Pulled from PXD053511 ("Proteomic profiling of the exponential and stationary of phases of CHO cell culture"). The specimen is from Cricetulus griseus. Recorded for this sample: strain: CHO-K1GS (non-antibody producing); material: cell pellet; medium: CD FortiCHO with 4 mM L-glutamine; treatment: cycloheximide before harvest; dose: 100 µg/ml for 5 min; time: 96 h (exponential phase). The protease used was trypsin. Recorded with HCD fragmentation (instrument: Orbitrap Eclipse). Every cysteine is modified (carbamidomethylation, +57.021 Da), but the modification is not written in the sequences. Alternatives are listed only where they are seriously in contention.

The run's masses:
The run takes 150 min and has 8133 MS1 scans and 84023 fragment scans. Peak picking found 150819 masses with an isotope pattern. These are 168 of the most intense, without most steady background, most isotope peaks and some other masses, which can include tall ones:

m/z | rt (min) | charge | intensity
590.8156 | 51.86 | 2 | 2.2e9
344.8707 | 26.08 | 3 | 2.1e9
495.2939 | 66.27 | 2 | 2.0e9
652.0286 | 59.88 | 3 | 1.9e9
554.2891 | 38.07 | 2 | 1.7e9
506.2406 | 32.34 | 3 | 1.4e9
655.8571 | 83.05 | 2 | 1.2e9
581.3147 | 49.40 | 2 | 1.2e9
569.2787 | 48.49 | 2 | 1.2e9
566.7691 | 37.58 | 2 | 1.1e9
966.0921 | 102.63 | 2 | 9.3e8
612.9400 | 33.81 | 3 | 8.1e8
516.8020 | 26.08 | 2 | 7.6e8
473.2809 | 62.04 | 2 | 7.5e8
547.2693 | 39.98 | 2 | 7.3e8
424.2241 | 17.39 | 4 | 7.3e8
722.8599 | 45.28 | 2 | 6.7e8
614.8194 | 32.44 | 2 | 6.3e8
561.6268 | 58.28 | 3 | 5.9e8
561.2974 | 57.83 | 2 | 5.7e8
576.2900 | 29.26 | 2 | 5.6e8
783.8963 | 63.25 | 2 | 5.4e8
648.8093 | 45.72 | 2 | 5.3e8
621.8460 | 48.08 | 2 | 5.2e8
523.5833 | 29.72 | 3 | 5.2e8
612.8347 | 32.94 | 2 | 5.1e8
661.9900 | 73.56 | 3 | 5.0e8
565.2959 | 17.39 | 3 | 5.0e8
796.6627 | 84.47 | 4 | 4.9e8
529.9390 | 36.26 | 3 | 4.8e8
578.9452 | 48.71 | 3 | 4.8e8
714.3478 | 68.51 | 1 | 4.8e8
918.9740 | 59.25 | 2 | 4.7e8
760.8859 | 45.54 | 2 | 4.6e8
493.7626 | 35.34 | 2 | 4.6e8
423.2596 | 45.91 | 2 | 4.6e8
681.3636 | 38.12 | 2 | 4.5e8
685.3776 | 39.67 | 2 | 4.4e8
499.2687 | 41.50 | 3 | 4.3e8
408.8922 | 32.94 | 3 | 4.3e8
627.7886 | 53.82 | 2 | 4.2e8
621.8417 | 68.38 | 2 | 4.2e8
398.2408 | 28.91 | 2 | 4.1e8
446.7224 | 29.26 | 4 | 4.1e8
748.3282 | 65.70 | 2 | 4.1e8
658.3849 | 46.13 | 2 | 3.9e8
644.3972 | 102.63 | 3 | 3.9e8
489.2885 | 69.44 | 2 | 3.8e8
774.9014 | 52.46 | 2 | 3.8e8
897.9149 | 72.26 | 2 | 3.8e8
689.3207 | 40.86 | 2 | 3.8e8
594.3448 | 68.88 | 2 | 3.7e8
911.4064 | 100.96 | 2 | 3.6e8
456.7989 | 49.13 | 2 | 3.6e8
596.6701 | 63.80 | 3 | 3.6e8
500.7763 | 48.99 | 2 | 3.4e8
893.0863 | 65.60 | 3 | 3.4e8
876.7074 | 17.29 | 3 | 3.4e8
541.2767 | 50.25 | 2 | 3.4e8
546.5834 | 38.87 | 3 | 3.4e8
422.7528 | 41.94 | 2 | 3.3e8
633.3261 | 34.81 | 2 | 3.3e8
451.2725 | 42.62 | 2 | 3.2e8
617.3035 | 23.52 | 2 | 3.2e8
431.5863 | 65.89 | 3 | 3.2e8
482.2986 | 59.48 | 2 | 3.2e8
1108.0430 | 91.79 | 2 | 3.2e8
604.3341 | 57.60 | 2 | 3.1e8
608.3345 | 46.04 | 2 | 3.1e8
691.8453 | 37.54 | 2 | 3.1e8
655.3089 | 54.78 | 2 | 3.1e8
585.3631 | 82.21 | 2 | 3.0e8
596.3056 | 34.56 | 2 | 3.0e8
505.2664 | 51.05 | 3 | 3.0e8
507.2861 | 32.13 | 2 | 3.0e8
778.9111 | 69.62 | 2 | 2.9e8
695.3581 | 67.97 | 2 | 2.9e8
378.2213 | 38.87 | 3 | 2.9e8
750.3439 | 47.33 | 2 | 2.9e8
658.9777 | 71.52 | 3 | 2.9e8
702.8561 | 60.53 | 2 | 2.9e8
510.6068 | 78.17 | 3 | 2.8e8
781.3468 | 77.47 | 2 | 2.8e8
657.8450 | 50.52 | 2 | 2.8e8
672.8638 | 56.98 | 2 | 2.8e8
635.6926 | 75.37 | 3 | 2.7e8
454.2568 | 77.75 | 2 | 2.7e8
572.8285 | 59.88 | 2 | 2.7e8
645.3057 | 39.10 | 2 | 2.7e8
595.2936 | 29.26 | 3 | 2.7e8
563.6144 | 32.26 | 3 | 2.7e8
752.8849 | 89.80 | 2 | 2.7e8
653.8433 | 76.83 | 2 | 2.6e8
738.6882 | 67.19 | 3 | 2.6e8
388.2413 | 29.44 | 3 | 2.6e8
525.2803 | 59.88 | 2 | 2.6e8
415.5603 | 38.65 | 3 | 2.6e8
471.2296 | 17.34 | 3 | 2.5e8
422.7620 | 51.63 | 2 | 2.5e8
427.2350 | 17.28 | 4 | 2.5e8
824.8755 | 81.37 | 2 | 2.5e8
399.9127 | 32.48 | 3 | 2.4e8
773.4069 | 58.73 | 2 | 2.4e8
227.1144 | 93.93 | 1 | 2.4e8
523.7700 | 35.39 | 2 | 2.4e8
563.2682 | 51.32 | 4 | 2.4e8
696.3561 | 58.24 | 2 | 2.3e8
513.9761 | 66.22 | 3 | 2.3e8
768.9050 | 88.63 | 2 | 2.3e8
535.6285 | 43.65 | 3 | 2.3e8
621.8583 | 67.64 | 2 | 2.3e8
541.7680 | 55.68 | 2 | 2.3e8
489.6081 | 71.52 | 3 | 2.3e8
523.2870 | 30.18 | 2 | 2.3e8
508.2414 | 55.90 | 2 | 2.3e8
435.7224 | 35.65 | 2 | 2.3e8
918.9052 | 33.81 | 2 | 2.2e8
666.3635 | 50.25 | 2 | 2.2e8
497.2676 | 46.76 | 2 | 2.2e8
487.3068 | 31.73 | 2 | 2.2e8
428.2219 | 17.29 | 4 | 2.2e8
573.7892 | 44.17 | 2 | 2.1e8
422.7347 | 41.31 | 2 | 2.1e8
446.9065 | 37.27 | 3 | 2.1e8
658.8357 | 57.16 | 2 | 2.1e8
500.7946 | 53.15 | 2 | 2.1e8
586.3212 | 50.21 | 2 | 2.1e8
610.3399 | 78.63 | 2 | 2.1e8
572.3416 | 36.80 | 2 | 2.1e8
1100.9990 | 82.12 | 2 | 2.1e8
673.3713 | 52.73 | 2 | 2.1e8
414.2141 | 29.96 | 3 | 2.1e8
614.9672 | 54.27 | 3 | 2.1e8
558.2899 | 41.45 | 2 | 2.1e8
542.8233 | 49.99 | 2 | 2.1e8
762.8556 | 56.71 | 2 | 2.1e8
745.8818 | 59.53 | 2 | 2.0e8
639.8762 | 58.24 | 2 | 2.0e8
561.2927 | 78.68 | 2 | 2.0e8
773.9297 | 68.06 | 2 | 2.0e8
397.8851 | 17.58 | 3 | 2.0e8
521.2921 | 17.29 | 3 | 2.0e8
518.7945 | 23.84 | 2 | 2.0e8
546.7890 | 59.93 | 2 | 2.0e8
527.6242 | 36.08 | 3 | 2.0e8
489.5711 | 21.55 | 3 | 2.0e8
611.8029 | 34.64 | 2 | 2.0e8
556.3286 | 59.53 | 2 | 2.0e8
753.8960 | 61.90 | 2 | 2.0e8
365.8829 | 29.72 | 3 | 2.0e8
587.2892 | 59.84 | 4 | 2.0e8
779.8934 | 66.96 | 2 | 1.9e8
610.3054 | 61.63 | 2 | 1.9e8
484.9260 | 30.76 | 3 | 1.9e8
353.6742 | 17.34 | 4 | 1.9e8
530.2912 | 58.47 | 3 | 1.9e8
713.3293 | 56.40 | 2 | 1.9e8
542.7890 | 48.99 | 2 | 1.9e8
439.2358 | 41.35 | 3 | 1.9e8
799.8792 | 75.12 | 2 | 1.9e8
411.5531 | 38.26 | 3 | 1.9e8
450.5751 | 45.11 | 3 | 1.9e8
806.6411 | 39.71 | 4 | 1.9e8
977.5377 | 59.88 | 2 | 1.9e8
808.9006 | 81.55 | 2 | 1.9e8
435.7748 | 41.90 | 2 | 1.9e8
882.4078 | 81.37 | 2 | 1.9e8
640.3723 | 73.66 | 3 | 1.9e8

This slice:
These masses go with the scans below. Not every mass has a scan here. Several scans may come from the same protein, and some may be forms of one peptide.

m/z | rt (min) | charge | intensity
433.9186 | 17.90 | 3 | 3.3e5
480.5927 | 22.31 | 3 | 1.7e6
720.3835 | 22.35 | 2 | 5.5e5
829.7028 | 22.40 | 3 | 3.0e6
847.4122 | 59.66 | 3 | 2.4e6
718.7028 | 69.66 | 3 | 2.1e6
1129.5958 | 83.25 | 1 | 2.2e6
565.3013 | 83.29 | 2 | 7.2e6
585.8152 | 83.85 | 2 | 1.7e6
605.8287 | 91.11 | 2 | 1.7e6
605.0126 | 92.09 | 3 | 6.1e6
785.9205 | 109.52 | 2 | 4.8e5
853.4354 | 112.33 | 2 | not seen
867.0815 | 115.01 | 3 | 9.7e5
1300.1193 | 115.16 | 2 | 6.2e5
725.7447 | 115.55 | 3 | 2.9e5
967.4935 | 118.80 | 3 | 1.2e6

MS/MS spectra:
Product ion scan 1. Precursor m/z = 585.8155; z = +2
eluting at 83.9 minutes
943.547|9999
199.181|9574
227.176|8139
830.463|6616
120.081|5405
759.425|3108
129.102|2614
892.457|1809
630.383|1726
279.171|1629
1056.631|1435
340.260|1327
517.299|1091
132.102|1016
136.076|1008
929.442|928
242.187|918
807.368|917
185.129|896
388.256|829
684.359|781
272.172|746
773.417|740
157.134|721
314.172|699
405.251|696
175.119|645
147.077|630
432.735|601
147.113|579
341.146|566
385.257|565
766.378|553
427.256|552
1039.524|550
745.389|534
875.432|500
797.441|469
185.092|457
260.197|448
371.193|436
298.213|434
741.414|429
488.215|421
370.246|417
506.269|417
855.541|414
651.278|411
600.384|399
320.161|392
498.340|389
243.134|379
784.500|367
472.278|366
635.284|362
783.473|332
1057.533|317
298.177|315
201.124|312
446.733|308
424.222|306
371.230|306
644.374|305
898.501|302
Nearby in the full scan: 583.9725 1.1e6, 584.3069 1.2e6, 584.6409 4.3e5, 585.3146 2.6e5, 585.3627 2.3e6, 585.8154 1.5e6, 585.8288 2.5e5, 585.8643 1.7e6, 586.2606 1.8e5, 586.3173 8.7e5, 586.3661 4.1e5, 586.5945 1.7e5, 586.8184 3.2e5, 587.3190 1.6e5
Best candidate: IKYPENFFL (confidence 0.85)
From: Serine/threonine-protein phosphatase (Ppp1ca, A0A8C2LGY1)
Peak annotations: 132.102 -> y_1, 279.171 -> y_2, 766.378 -> y_6, 929.442 -> y_7, 1057.533 -> y_8, 242.187 -> b_2, 405.251 -> b_3, 745.389 -> b_6, 892.457 -> b_7, 446.733 -> b_7^2+, 1039.524 -> b_8, 875.432 -> b_7-NH3, 120.081 -> imm. F, 136.076 -> imm. Y

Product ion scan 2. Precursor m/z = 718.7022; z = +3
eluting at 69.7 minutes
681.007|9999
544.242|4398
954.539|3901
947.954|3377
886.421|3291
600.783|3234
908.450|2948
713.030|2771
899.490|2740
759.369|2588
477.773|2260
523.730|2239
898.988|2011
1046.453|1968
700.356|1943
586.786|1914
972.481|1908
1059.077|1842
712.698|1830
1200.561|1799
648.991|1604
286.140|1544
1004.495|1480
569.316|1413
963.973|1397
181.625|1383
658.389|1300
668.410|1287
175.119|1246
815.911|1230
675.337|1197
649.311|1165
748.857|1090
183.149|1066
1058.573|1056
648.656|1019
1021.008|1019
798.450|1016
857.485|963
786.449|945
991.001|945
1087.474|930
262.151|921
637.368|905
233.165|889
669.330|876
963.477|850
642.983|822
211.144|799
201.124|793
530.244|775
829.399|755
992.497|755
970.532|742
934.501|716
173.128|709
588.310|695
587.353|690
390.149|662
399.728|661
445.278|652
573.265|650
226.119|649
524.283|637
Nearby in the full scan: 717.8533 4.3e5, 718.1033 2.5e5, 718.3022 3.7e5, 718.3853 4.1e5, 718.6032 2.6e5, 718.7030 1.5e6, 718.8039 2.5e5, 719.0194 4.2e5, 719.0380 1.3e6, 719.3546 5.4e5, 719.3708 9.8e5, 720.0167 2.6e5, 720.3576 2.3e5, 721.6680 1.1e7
Best candidate: no confident match

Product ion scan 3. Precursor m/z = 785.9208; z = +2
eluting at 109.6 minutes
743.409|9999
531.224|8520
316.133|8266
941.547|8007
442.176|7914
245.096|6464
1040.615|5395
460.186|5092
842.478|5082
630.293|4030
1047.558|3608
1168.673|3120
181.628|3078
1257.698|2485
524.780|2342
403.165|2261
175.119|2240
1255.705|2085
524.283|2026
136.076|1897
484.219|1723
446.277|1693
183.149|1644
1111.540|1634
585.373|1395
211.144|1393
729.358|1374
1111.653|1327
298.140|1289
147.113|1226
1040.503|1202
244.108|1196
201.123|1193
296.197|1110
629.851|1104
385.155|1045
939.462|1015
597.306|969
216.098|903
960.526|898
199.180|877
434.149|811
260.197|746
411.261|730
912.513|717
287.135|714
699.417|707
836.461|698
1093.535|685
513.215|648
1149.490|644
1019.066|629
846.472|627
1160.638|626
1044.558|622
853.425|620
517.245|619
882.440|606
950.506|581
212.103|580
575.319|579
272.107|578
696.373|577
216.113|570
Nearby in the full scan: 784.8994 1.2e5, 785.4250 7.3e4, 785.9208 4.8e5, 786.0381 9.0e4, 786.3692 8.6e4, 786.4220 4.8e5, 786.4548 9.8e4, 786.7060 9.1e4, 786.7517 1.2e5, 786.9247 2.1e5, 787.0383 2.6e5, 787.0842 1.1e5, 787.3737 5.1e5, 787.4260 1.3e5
Best candidate: (+42.01)-AMASGAVVVPAEWIK (confidence 0.99)
From: THO complex subunit 2 (A0A8C2LW94)
Peak annotations: 147.113 -> y_1, 260.197 -> y_2, 446.277 -> y_3, 575.319 -> y_4, 743.409 -> y_6, 842.478 -> y_7, 941.547 -> y_8, 1040.615 -> y_9, 1111.653 -> y_10, 1168.673 -> y_11, 1255.705 -> y_12, 245.096 -> b_2, 316.133 -> b_3, 403.165 -> b_4, 460.186 -> b_5, 531.224 -> b_6, 630.293 -> b_7, 729.358 -> b_8, 385.155 -> b_4-H2O, 442.176 -> b_5-H2O, 513.215 -> b_6-H2O, 216.098 -> int. ASG, 287.135 -> int. ASGA, 296.197 -> int. VVP, 298.140 -> int. PAE, 484.219 -> int. PAEW, 597.306 -> int. PAEWI

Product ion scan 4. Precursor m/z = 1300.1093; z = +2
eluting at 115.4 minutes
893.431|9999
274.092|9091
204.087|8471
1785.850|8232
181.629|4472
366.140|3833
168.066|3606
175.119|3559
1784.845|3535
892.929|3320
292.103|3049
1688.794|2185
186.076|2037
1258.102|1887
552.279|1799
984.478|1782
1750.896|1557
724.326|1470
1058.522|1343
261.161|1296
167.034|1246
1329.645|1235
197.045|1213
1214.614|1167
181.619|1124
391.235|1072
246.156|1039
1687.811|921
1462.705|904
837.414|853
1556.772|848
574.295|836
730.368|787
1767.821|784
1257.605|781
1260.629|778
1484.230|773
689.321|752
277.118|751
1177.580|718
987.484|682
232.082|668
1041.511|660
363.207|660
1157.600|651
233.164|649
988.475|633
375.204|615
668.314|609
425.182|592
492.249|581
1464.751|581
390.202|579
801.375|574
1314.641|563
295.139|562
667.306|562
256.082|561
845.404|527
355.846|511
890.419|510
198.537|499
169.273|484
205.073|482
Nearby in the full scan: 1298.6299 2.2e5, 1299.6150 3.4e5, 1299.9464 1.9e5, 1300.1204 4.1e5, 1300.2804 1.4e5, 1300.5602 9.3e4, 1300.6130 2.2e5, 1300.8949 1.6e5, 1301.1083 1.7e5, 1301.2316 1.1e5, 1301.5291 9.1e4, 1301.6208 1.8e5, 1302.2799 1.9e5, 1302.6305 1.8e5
Best candidate: LFEYGGFPPESN(+0.98)YLFLGDYVDR (confidence 0.95)
From: Serine/threonine-protein phosphatase (Ppp1ca, A0A8C2LGY1)
Peak annotations: 175.119 -> y_1, 552.279 -> y_4, 724.326 -> y_6, 837.414 -> y_7, 984.478 -> y_8, 1260.629 -> y_10, 1462.705 -> y_12, 1688.794 -> y_14, 1785.850 -> y_15, 893.431 -> y_15^2+, 261.161 -> b_2, 390.202 -> b_3, 667.306 -> b_6, 1767.821 -> y_15-H2O, 233.164 -> a_2, 425.182 -> int. YGGF

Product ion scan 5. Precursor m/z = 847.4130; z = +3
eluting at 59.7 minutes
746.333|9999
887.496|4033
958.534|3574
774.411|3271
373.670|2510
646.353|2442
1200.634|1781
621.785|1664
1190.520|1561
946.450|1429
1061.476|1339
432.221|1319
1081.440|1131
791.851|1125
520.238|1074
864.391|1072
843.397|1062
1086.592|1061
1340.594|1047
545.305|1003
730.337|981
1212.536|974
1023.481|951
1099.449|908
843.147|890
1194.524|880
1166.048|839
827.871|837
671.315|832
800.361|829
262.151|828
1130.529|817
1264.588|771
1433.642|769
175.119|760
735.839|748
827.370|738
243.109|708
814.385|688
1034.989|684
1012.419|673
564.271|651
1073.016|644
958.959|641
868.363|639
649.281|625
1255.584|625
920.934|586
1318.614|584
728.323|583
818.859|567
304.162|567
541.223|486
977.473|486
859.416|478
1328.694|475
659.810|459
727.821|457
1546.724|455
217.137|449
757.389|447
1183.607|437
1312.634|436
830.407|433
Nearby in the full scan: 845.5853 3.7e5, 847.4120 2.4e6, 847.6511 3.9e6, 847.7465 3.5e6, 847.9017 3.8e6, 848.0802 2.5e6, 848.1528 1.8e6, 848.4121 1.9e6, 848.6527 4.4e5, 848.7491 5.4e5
Best candidate: IMQDHNEGSSLQNQALQTLQER (confidence 0.99)
From: Golgin subfamily A member 5 (Golga5, G3I1H4)
Peak annotations: 175.119 -> y_1, 304.162 -> y_2, 432.221 -> y_3, 545.305 -> y_4, 646.353 -> y_5, 774.411 -> y_6, 887.496 -> y_7, 958.534 -> y_8, 1086.592 -> y_9, 1200.634 -> y_10, 1328.694 -> y_11, 868.363 -> b_7, 1012.419 -> b_9, 1099.449 -> b_10, 1212.536 -> b_11, 1340.594 -> b_12, 727.821 -> b_13^2+, 791.851 -> b_14^2+, 827.370 -> b_15^2+, 757.389 -> y_6-NH3, 1183.607 -> y_10-NH3, 1081.440 -> b_10-H2O, 541.223 -> b_10-H2O^2+, 1194.524 -> b_11-H2O, 818.859 -> b_15-NH3^2+, 217.137 -> a_2, 243.109 -> int. QN, 728.323 -> b_13^2+ 13C, 827.871 -> b_15^2+ 13C

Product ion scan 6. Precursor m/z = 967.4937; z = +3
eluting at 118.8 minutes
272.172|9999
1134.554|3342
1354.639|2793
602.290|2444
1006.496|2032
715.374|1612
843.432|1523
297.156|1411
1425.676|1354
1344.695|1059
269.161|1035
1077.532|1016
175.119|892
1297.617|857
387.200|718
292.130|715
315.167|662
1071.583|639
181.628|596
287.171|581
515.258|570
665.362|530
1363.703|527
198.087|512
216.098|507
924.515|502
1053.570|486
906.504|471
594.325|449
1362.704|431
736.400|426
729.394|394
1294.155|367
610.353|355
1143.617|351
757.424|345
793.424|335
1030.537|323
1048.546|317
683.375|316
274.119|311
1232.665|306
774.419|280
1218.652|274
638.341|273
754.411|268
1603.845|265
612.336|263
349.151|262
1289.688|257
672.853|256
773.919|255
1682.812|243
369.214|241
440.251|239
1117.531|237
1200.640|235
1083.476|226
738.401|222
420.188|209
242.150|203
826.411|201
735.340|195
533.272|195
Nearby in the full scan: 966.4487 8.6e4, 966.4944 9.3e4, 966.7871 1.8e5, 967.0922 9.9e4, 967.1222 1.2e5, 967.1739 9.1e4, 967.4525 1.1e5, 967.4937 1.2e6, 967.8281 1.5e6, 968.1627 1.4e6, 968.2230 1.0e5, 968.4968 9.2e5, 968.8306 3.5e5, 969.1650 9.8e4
Best candidate: AGSVPSLAAGLFFGSLAGYGAYQLSQDPR (confidence 0.99)
From: Transmembrane protein 14C (Tmem14c, A0A061IDB4)
Peak annotations: 175.119 -> y_1, 272.172 -> y_2, 387.200 -> y_3, 515.258 -> y_4, 602.290 -> y_5, 715.374 -> y_6, 843.432 -> y_7, 1006.496 -> y_8, 1077.532 -> y_9, 1134.554 -> y_10, 1297.617 -> y_11, 1354.639 -> y_12, 1425.676 -> y_13, 1682.812 -> y_16, 216.098 -> b_3, 315.167 -> b_4, 612.336 -> b_7, 683.375 -> b_8, 754.411 -> b_9, 924.515 -> b_11, 1071.583 -> b_12, 1218.652 -> b_13, 1362.704 -> b_15, 1603.845 -> b_18, 826.411 -> y_7-NH3, 1117.531 -> y_10-NH3, 198.087 -> b_3-H2O, 297.156 -> b_4-H2O, 594.325 -> b_7-H2O, 665.362 -> b_8-H2O, 736.400 -> b_9-H2O, 793.424 -> b_10-H2O, 906.504 -> b_11-H2O, 1053.570 -> b_12-H2O, 1200.640 -> b_13-H2O, 1344.695 -> b_15-H2O, 287.171 -> a_4, 242.150 -> int. QL, 292.130 -> int. YQ, 349.151 -> int. AGYG, 369.214 -> int. PSLA, 420.188 -> int. GAYQ, 440.251 -> int. PSLAA, 1363.703 -> b_15 13C

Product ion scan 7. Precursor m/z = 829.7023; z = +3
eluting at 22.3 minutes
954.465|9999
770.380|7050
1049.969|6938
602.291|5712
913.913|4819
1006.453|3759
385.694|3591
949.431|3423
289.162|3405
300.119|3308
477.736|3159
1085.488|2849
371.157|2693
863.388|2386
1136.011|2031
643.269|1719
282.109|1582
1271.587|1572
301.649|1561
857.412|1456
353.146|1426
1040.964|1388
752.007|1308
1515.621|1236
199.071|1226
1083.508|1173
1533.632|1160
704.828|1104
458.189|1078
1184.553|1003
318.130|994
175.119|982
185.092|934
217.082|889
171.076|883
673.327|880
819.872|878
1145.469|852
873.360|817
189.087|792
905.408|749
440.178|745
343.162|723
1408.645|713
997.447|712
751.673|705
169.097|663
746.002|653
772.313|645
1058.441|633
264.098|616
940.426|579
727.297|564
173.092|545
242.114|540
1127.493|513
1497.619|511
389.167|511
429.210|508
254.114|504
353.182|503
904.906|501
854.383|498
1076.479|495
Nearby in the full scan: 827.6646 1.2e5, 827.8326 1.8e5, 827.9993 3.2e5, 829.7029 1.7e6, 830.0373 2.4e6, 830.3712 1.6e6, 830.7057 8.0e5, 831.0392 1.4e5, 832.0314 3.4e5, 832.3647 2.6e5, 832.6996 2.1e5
Best candidate: ESTASNATSTEHSTEPSPAPTDGGR (confidence 0.99)
From: Golgin subfamily A member 5 (Golga5, G3I1H4)
Peak annotations: 175.119 -> y_1, 289.162 -> y_3, 602.291 -> y_6, 301.649 -> y_6^2+, 673.327 -> y_7, 770.380 -> y_8, 385.694 -> y_8^2+, 857.412 -> y_9, 429.210 -> y_9^2+, 954.465 -> y_10, 477.736 -> y_10^2+, 1083.508 -> y_11, 1184.553 -> y_12, 1271.587 -> y_13, 1408.645 -> y_14, 704.828 -> y_14^2+, 819.872 -> y_16^2+, 863.388 -> y_17^2+, 913.913 -> y_18^2+, 949.431 -> y_19^2+, 1006.453 -> y_20^2+, 1049.969 -> y_21^2+, 1085.488 -> y_22^2+, 1136.011 -> y_23^2+, 217.082 -> b_2, 318.130 -> b_3, 389.167 -> b_4, 1533.632 -> b_15, 854.383 -> y_17-H2O^2+, 904.906 -> y_18-H2O^2+, 905.408 -> y_18-NH3^2+, 940.426 -> y_19-H2O^2+, 997.447 -> y_20-H2O^2+, 1040.964 -> y_21-H2O^2+, 1076.479 -> y_22-H2O^2+, 1127.493 -> y_23-NH3^2+, 199.071 -> b_2-H2O, 300.119 -> b_3-H2O, 371.157 -> b_4-H2O, 458.189 -> b_5-H2O, 643.269 -> b_7-H2O, 1515.621 -> b_15-H2O, 189.087 -> a_2, 169.097 -> int. PA, 173.092 -> int. TA, 185.092 -> int. PS, 353.182 -> int. PSPA

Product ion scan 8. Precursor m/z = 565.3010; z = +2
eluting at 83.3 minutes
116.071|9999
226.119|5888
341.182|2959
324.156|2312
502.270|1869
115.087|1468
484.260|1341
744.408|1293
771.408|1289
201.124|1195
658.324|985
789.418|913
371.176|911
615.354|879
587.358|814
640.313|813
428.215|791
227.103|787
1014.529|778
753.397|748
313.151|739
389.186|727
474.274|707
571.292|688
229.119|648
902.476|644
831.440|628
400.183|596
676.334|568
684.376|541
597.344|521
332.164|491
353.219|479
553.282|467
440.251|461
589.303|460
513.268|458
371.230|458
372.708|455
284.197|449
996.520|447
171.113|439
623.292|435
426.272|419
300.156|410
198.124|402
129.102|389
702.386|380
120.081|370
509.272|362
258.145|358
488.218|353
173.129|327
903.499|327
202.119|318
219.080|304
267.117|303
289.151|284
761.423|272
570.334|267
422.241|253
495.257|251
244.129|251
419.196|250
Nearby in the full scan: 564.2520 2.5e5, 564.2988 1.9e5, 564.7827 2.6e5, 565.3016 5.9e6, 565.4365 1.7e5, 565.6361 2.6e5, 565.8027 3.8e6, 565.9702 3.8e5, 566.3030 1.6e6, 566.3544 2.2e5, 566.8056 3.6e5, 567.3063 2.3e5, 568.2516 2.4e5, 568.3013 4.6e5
Best candidate: LGISMLSSPQP (confidence 0.99)
From: Transmembrane protein 14C (Tmem14c, A0A061IDB4)
Peak annotations: 116.071 -> y_1, 244.129 -> y_2, 341.182 -> y_3, 428.215 -> y_4, 171.113 -> b_2, 284.197 -> b_3, 371.230 -> b_4, 502.270 -> b_5, 615.354 -> b_6, 702.386 -> b_7, 789.418 -> b_8, 1014.529 -> b_10, 226.119 -> y_2-H2O, 227.103 -> y_2-NH3, 324.156 -> y_3-NH3, 353.219 -> b_4-H2O, 484.260 -> b_5-H2O, 597.344 -> b_6-H2O, 684.376 -> b_7-H2O, 771.408 -> b_8-H2O, 996.520 -> b_10-H2O, 474.274 -> a_5, 587.358 -> a_6, 761.423 -> a_8, 173.129 -> int. IS-CO, 201.124 -> int. IS, 219.080 -> int. SM, 258.145 -> int. GIS, 313.151 -> int. SPQ, 332.164 -> int. ISM, 389.186 -> int. GISM, 400.183 -> int. SSPQ, 419.196 -> int. SMLS

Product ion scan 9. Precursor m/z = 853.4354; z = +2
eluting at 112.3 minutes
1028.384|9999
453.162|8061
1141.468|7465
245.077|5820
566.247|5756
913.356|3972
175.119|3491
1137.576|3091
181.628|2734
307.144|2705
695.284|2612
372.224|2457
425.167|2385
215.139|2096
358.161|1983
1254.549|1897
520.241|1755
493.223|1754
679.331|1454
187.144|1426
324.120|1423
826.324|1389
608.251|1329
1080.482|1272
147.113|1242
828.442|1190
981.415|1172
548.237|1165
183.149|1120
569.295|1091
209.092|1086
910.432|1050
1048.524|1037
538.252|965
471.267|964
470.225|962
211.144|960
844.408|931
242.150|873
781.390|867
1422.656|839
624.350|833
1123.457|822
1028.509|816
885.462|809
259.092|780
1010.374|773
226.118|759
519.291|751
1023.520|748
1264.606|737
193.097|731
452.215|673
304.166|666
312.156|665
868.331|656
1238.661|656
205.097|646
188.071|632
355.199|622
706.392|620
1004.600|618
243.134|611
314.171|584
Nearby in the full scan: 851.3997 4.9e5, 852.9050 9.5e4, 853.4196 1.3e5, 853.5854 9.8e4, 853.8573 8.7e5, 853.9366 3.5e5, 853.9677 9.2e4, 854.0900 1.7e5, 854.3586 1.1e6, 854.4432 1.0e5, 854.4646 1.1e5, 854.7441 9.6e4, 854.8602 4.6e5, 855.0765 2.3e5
Best candidate: DSGPLVPLHYLGFGYA (confidence 0.50)
From: Transmembrane protein 14C (Tmem14c, A0A061IDB4), if the peptide is right
Peak annotations: 1137.576 -> y_10, 470.225 -> b_5, 569.295 -> b_6, 452.215 -> b_5-H2O

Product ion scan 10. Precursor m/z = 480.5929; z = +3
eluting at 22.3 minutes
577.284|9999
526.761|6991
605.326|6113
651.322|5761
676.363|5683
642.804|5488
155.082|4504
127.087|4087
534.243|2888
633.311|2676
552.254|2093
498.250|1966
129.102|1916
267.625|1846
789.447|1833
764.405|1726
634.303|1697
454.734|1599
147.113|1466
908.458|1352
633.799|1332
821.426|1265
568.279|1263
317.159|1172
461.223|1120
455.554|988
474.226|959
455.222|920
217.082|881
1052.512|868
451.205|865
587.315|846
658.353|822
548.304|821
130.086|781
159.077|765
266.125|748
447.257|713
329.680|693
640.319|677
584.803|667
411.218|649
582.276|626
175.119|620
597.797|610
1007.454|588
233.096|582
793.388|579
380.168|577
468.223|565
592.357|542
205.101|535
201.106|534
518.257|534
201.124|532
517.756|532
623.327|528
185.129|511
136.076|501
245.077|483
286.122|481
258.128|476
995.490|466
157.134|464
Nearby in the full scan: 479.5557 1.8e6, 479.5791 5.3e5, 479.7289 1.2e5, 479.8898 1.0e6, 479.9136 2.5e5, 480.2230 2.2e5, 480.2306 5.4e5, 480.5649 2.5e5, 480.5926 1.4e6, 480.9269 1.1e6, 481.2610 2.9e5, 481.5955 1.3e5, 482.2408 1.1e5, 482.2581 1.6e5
Best candidate: HQNATVLAGTSNVK (confidence 0.99)
From: Golgin subfamily A member 5 (Golga5, G3I1H4)
Peak annotations: 147.113 -> y_1, 447.257 -> y_4, 548.304 -> y_5, 605.326 -> y_6, 676.363 -> y_7, 789.447 -> y_8, 266.125 -> b_2, 380.168 -> b_3, 451.205 -> b_4, 552.254 -> b_5, 651.322 -> b_6, 764.405 -> b_7, 597.797 -> b_12^2+, 129.102 -> y_1-H2O, 130.086 -> y_1-NH3, 587.315 -> y_6-H2O, 658.353 -> y_7-H2O, 329.680 -> y_7-H2O^2+, 534.243 -> b_5-H2O, 267.625 -> b_5-H2O^2+, 633.311 -> b_6-H2O, 317.159 -> b_6-H2O^2+, 623.327 -> a_6, 157.134 -> int. LA-CO, 159.077 -> int. GT, 185.129 -> int. LA, 201.124 -> int. TV

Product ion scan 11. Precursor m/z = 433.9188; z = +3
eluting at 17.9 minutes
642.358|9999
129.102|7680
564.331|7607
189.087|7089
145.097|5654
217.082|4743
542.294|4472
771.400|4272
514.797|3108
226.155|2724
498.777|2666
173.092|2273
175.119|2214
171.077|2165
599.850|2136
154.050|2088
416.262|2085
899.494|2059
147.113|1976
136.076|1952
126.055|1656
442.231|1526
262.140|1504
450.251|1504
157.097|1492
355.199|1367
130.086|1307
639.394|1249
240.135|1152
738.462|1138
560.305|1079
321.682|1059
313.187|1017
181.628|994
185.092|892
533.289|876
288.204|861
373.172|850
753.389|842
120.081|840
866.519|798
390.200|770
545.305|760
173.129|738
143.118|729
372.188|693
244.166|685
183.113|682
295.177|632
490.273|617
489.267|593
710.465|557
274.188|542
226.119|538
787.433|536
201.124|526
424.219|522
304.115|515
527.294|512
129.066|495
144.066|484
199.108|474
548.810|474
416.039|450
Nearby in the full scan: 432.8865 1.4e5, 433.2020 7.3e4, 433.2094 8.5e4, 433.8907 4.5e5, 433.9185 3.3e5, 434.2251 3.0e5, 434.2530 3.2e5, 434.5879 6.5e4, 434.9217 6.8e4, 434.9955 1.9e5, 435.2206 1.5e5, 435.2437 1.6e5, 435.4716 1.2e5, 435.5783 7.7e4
Best candidate: unidentified
Some peaks fit a peptide that may have been co-isolated: SESPKEPEQLR (3+, m/z 433.89): 175.119 -> y_1, 217.082 -> b_2, 288.204 -> y_2, 304.115 -> b_3, 416.262 -> y_3, 545.305 -> y_4, 642.358 -> y_5, 771.400 -> y_6, 899.494 -> y_7

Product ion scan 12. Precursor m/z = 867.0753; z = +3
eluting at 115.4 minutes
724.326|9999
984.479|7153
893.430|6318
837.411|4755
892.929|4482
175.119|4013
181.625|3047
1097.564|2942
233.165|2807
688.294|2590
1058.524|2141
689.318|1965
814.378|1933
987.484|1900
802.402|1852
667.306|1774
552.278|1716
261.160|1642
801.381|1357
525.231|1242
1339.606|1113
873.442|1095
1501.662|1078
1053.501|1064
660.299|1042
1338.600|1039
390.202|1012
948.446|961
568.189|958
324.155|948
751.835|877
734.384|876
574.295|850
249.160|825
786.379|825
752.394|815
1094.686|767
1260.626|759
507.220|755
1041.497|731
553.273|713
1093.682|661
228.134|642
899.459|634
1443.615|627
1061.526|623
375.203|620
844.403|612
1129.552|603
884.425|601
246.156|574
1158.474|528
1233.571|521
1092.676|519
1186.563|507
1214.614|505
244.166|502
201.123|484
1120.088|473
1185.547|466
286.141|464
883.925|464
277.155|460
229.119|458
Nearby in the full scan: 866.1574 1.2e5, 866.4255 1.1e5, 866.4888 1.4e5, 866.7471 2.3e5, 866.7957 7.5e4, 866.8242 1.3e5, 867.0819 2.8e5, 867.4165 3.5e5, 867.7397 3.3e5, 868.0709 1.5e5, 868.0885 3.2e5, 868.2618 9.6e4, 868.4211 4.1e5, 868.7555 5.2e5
Best candidate: LFEYGGFPPESNYLFLGDYVDR at M+1 (confidence 0.60); or LFEYGGFPPESN(+0.98)YLFLGDYVDR (confidence 0.20)
From: Serine/threonine-protein phosphatase (Ppp1ca, A0A8C2LGY1), if the peptide is right
Peak annotations (top candidate): 175.119 -> y_1, 552.278 -> y_4, 724.326 -> y_6, 837.411 -> y_7, 984.479 -> y_8, 1097.564 -> y_9, 1260.626 -> y_10, 844.403 -> y_14^2+, 892.929 -> y_15^2+, 261.160 -> b_2, 390.202 -> b_3, 667.306 -> b_6, 814.378 -> b_7, 1338.600 -> b_12, 1501.662 -> b_13, 883.925 -> y_15-H2O^2+, 233.165 -> a_2, 786.379 -> a_7, 249.160 -> int. YL-CO, 277.155 -> int. YL, 286.141 -> int. LGD, 324.155 -> int. PPE, 525.231 -> int. PPESN, 688.294 -> int. PPESNY, 884.425 -> y_15-H2O^2+ 13C, 893.430 -> y_15^2+ 13C, 1339.606 -> b_12 13C

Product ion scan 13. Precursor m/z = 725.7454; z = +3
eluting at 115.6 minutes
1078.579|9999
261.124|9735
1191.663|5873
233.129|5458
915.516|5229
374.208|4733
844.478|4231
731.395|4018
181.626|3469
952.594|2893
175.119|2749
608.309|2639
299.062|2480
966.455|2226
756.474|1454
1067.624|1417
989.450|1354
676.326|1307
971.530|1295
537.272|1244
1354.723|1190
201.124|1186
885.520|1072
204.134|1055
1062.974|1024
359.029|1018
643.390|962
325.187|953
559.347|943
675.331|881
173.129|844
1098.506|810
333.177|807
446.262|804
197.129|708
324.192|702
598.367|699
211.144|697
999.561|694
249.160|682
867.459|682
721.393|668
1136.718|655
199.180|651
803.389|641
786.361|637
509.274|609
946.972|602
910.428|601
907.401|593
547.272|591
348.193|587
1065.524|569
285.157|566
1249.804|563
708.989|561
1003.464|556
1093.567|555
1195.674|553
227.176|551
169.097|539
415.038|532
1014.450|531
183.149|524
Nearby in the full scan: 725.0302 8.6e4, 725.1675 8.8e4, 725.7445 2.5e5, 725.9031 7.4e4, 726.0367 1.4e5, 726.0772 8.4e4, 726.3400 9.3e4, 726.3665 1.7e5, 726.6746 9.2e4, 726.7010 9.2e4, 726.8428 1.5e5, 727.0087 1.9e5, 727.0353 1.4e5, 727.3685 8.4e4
Best candidate: QSPGALLEALQDPVLALQGVR (confidence 0.90)
From: Ras GTPase-activating-like protein IQGAP3 isoform X1 (Iqgap3, A0A9J7J4X4)
Peak annotations: 175.119 -> y_1, 643.390 -> y_6, 756.474 -> y_7, 952.594 -> y_9, 1067.624 -> y_10, 1195.674 -> y_11, 867.459 -> b_9, 537.272 -> b_6-NH3, 285.157 -> a_3
Probable second peptide in the scan: VSVLDYLSYAVYQQGDLDK (3+, m/z 726.03): 547.272 -> y_5, 675.331 -> y_6, 803.389 -> y_7, 966.455 -> y_8, 1065.524 -> y_9

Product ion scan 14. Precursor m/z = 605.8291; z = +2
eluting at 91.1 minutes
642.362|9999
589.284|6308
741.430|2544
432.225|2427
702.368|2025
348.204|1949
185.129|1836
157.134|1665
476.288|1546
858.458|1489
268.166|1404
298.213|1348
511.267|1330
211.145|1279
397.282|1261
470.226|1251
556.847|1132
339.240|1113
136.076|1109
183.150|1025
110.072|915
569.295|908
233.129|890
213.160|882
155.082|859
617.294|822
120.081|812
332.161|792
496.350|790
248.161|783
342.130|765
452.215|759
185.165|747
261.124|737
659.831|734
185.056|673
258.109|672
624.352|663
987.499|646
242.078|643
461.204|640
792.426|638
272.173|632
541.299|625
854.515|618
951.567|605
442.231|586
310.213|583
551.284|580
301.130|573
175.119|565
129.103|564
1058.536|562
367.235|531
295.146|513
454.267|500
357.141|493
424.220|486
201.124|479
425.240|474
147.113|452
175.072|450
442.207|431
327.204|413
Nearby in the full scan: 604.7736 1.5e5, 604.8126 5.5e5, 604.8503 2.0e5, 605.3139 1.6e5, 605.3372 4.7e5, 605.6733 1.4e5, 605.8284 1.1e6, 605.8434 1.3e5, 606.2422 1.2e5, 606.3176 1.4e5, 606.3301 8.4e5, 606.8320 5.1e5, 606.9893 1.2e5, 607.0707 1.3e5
Best candidate: DSGPLVPLHYL (confidence 0.99)
From: Transmembrane protein 14C (Tmem14c, A0A061IDB4)
Peak annotations: 432.225 -> y_3, 642.362 -> y_5, 741.430 -> y_6, 854.515 -> y_7, 951.567 -> y_8, 476.288 -> y_8^2+, 357.141 -> b_4, 470.226 -> b_5, 569.295 -> b_6, 185.056 -> b_2-H2O, 242.078 -> b_3-H2O, 452.215 -> b_5-H2O, 551.284 -> b_6-H2O, 175.072 -> a_2, 442.231 -> a_5, 541.299 -> a_6, 268.166 -> int. GPL, 310.213 -> int. PLV, 348.204 -> int. PLH, 367.235 -> int. GPLV, 511.267 -> int. PLHY, 110.072 -> imm. H, 136.076 -> imm. Y

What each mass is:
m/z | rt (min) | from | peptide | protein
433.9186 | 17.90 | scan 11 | unassigned | -
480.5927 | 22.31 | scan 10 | HQNATVLAGTSNVK | Golga5
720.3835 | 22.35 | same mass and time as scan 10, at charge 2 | HQNATVLAGTSNVK | Golga5
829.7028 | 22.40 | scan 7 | ESTASNATSTEHSTEPSPAPTDGGR | Golga5
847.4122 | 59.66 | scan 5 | IMQDHNEGSSLQNQALQTLQER | Golga5
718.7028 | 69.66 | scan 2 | unassigned | -
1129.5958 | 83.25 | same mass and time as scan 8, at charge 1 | LGISMLSSPQP | Tmem14c
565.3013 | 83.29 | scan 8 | LGISMLSSPQP | Tmem14c
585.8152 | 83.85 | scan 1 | IKYPENFFL | Ppp1ca
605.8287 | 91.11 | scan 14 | DSGPLVPLHYL | Tmem14c
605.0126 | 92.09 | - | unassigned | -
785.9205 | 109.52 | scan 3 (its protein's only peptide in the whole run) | (+42.01)-AMASGAVVVPAEWIK | THO complex subunit 2 (A0A8C2LW94) (rests on one peptide)
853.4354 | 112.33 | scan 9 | DSGPLVPLHYLGFGYA (only a guess) | Tmem14c, if the peptide is right
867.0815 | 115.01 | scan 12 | LFEYGGFPPESNYLFLGDYVDR at M+1 (uncertain) | Ppp1ca, if the peptide is right
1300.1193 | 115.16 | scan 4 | LFEYGGFPPESN(+0.98)YLFLGDYVDR | Ppp1ca
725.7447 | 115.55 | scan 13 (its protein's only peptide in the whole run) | QSPGALLEALQDPVLALQGVR | Iqgap3 (rests on one peptide)
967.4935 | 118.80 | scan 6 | AGSVPSLAAGLFFGSLAGYGAYQLSQDPR | Tmem14c

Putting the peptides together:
- Scans 1 and 4: 2 peptides of Serine/threonine-protein phosphatase (Ppp1ca, A0A8C2LGY1). These scans cover residues 75-96 and 112-120 of its 330 residues. Scan 12 may belong here too.
- Scans 5, 7 and 10: 3 peptides of Golgin subfamily A member 5 (Golga5, G3I1H4). These scans cover residues 72-85, 198-222 and 334-355 of its 733 residues.
- Scans 6, 8 and 14: 3 peptides of Transmembrane protein 14C (Tmem14c, A0A061IDB4). These scans cover residues 4-14, 33-61 and 104-114 of its 114 residues. Scan 9 may belong here too.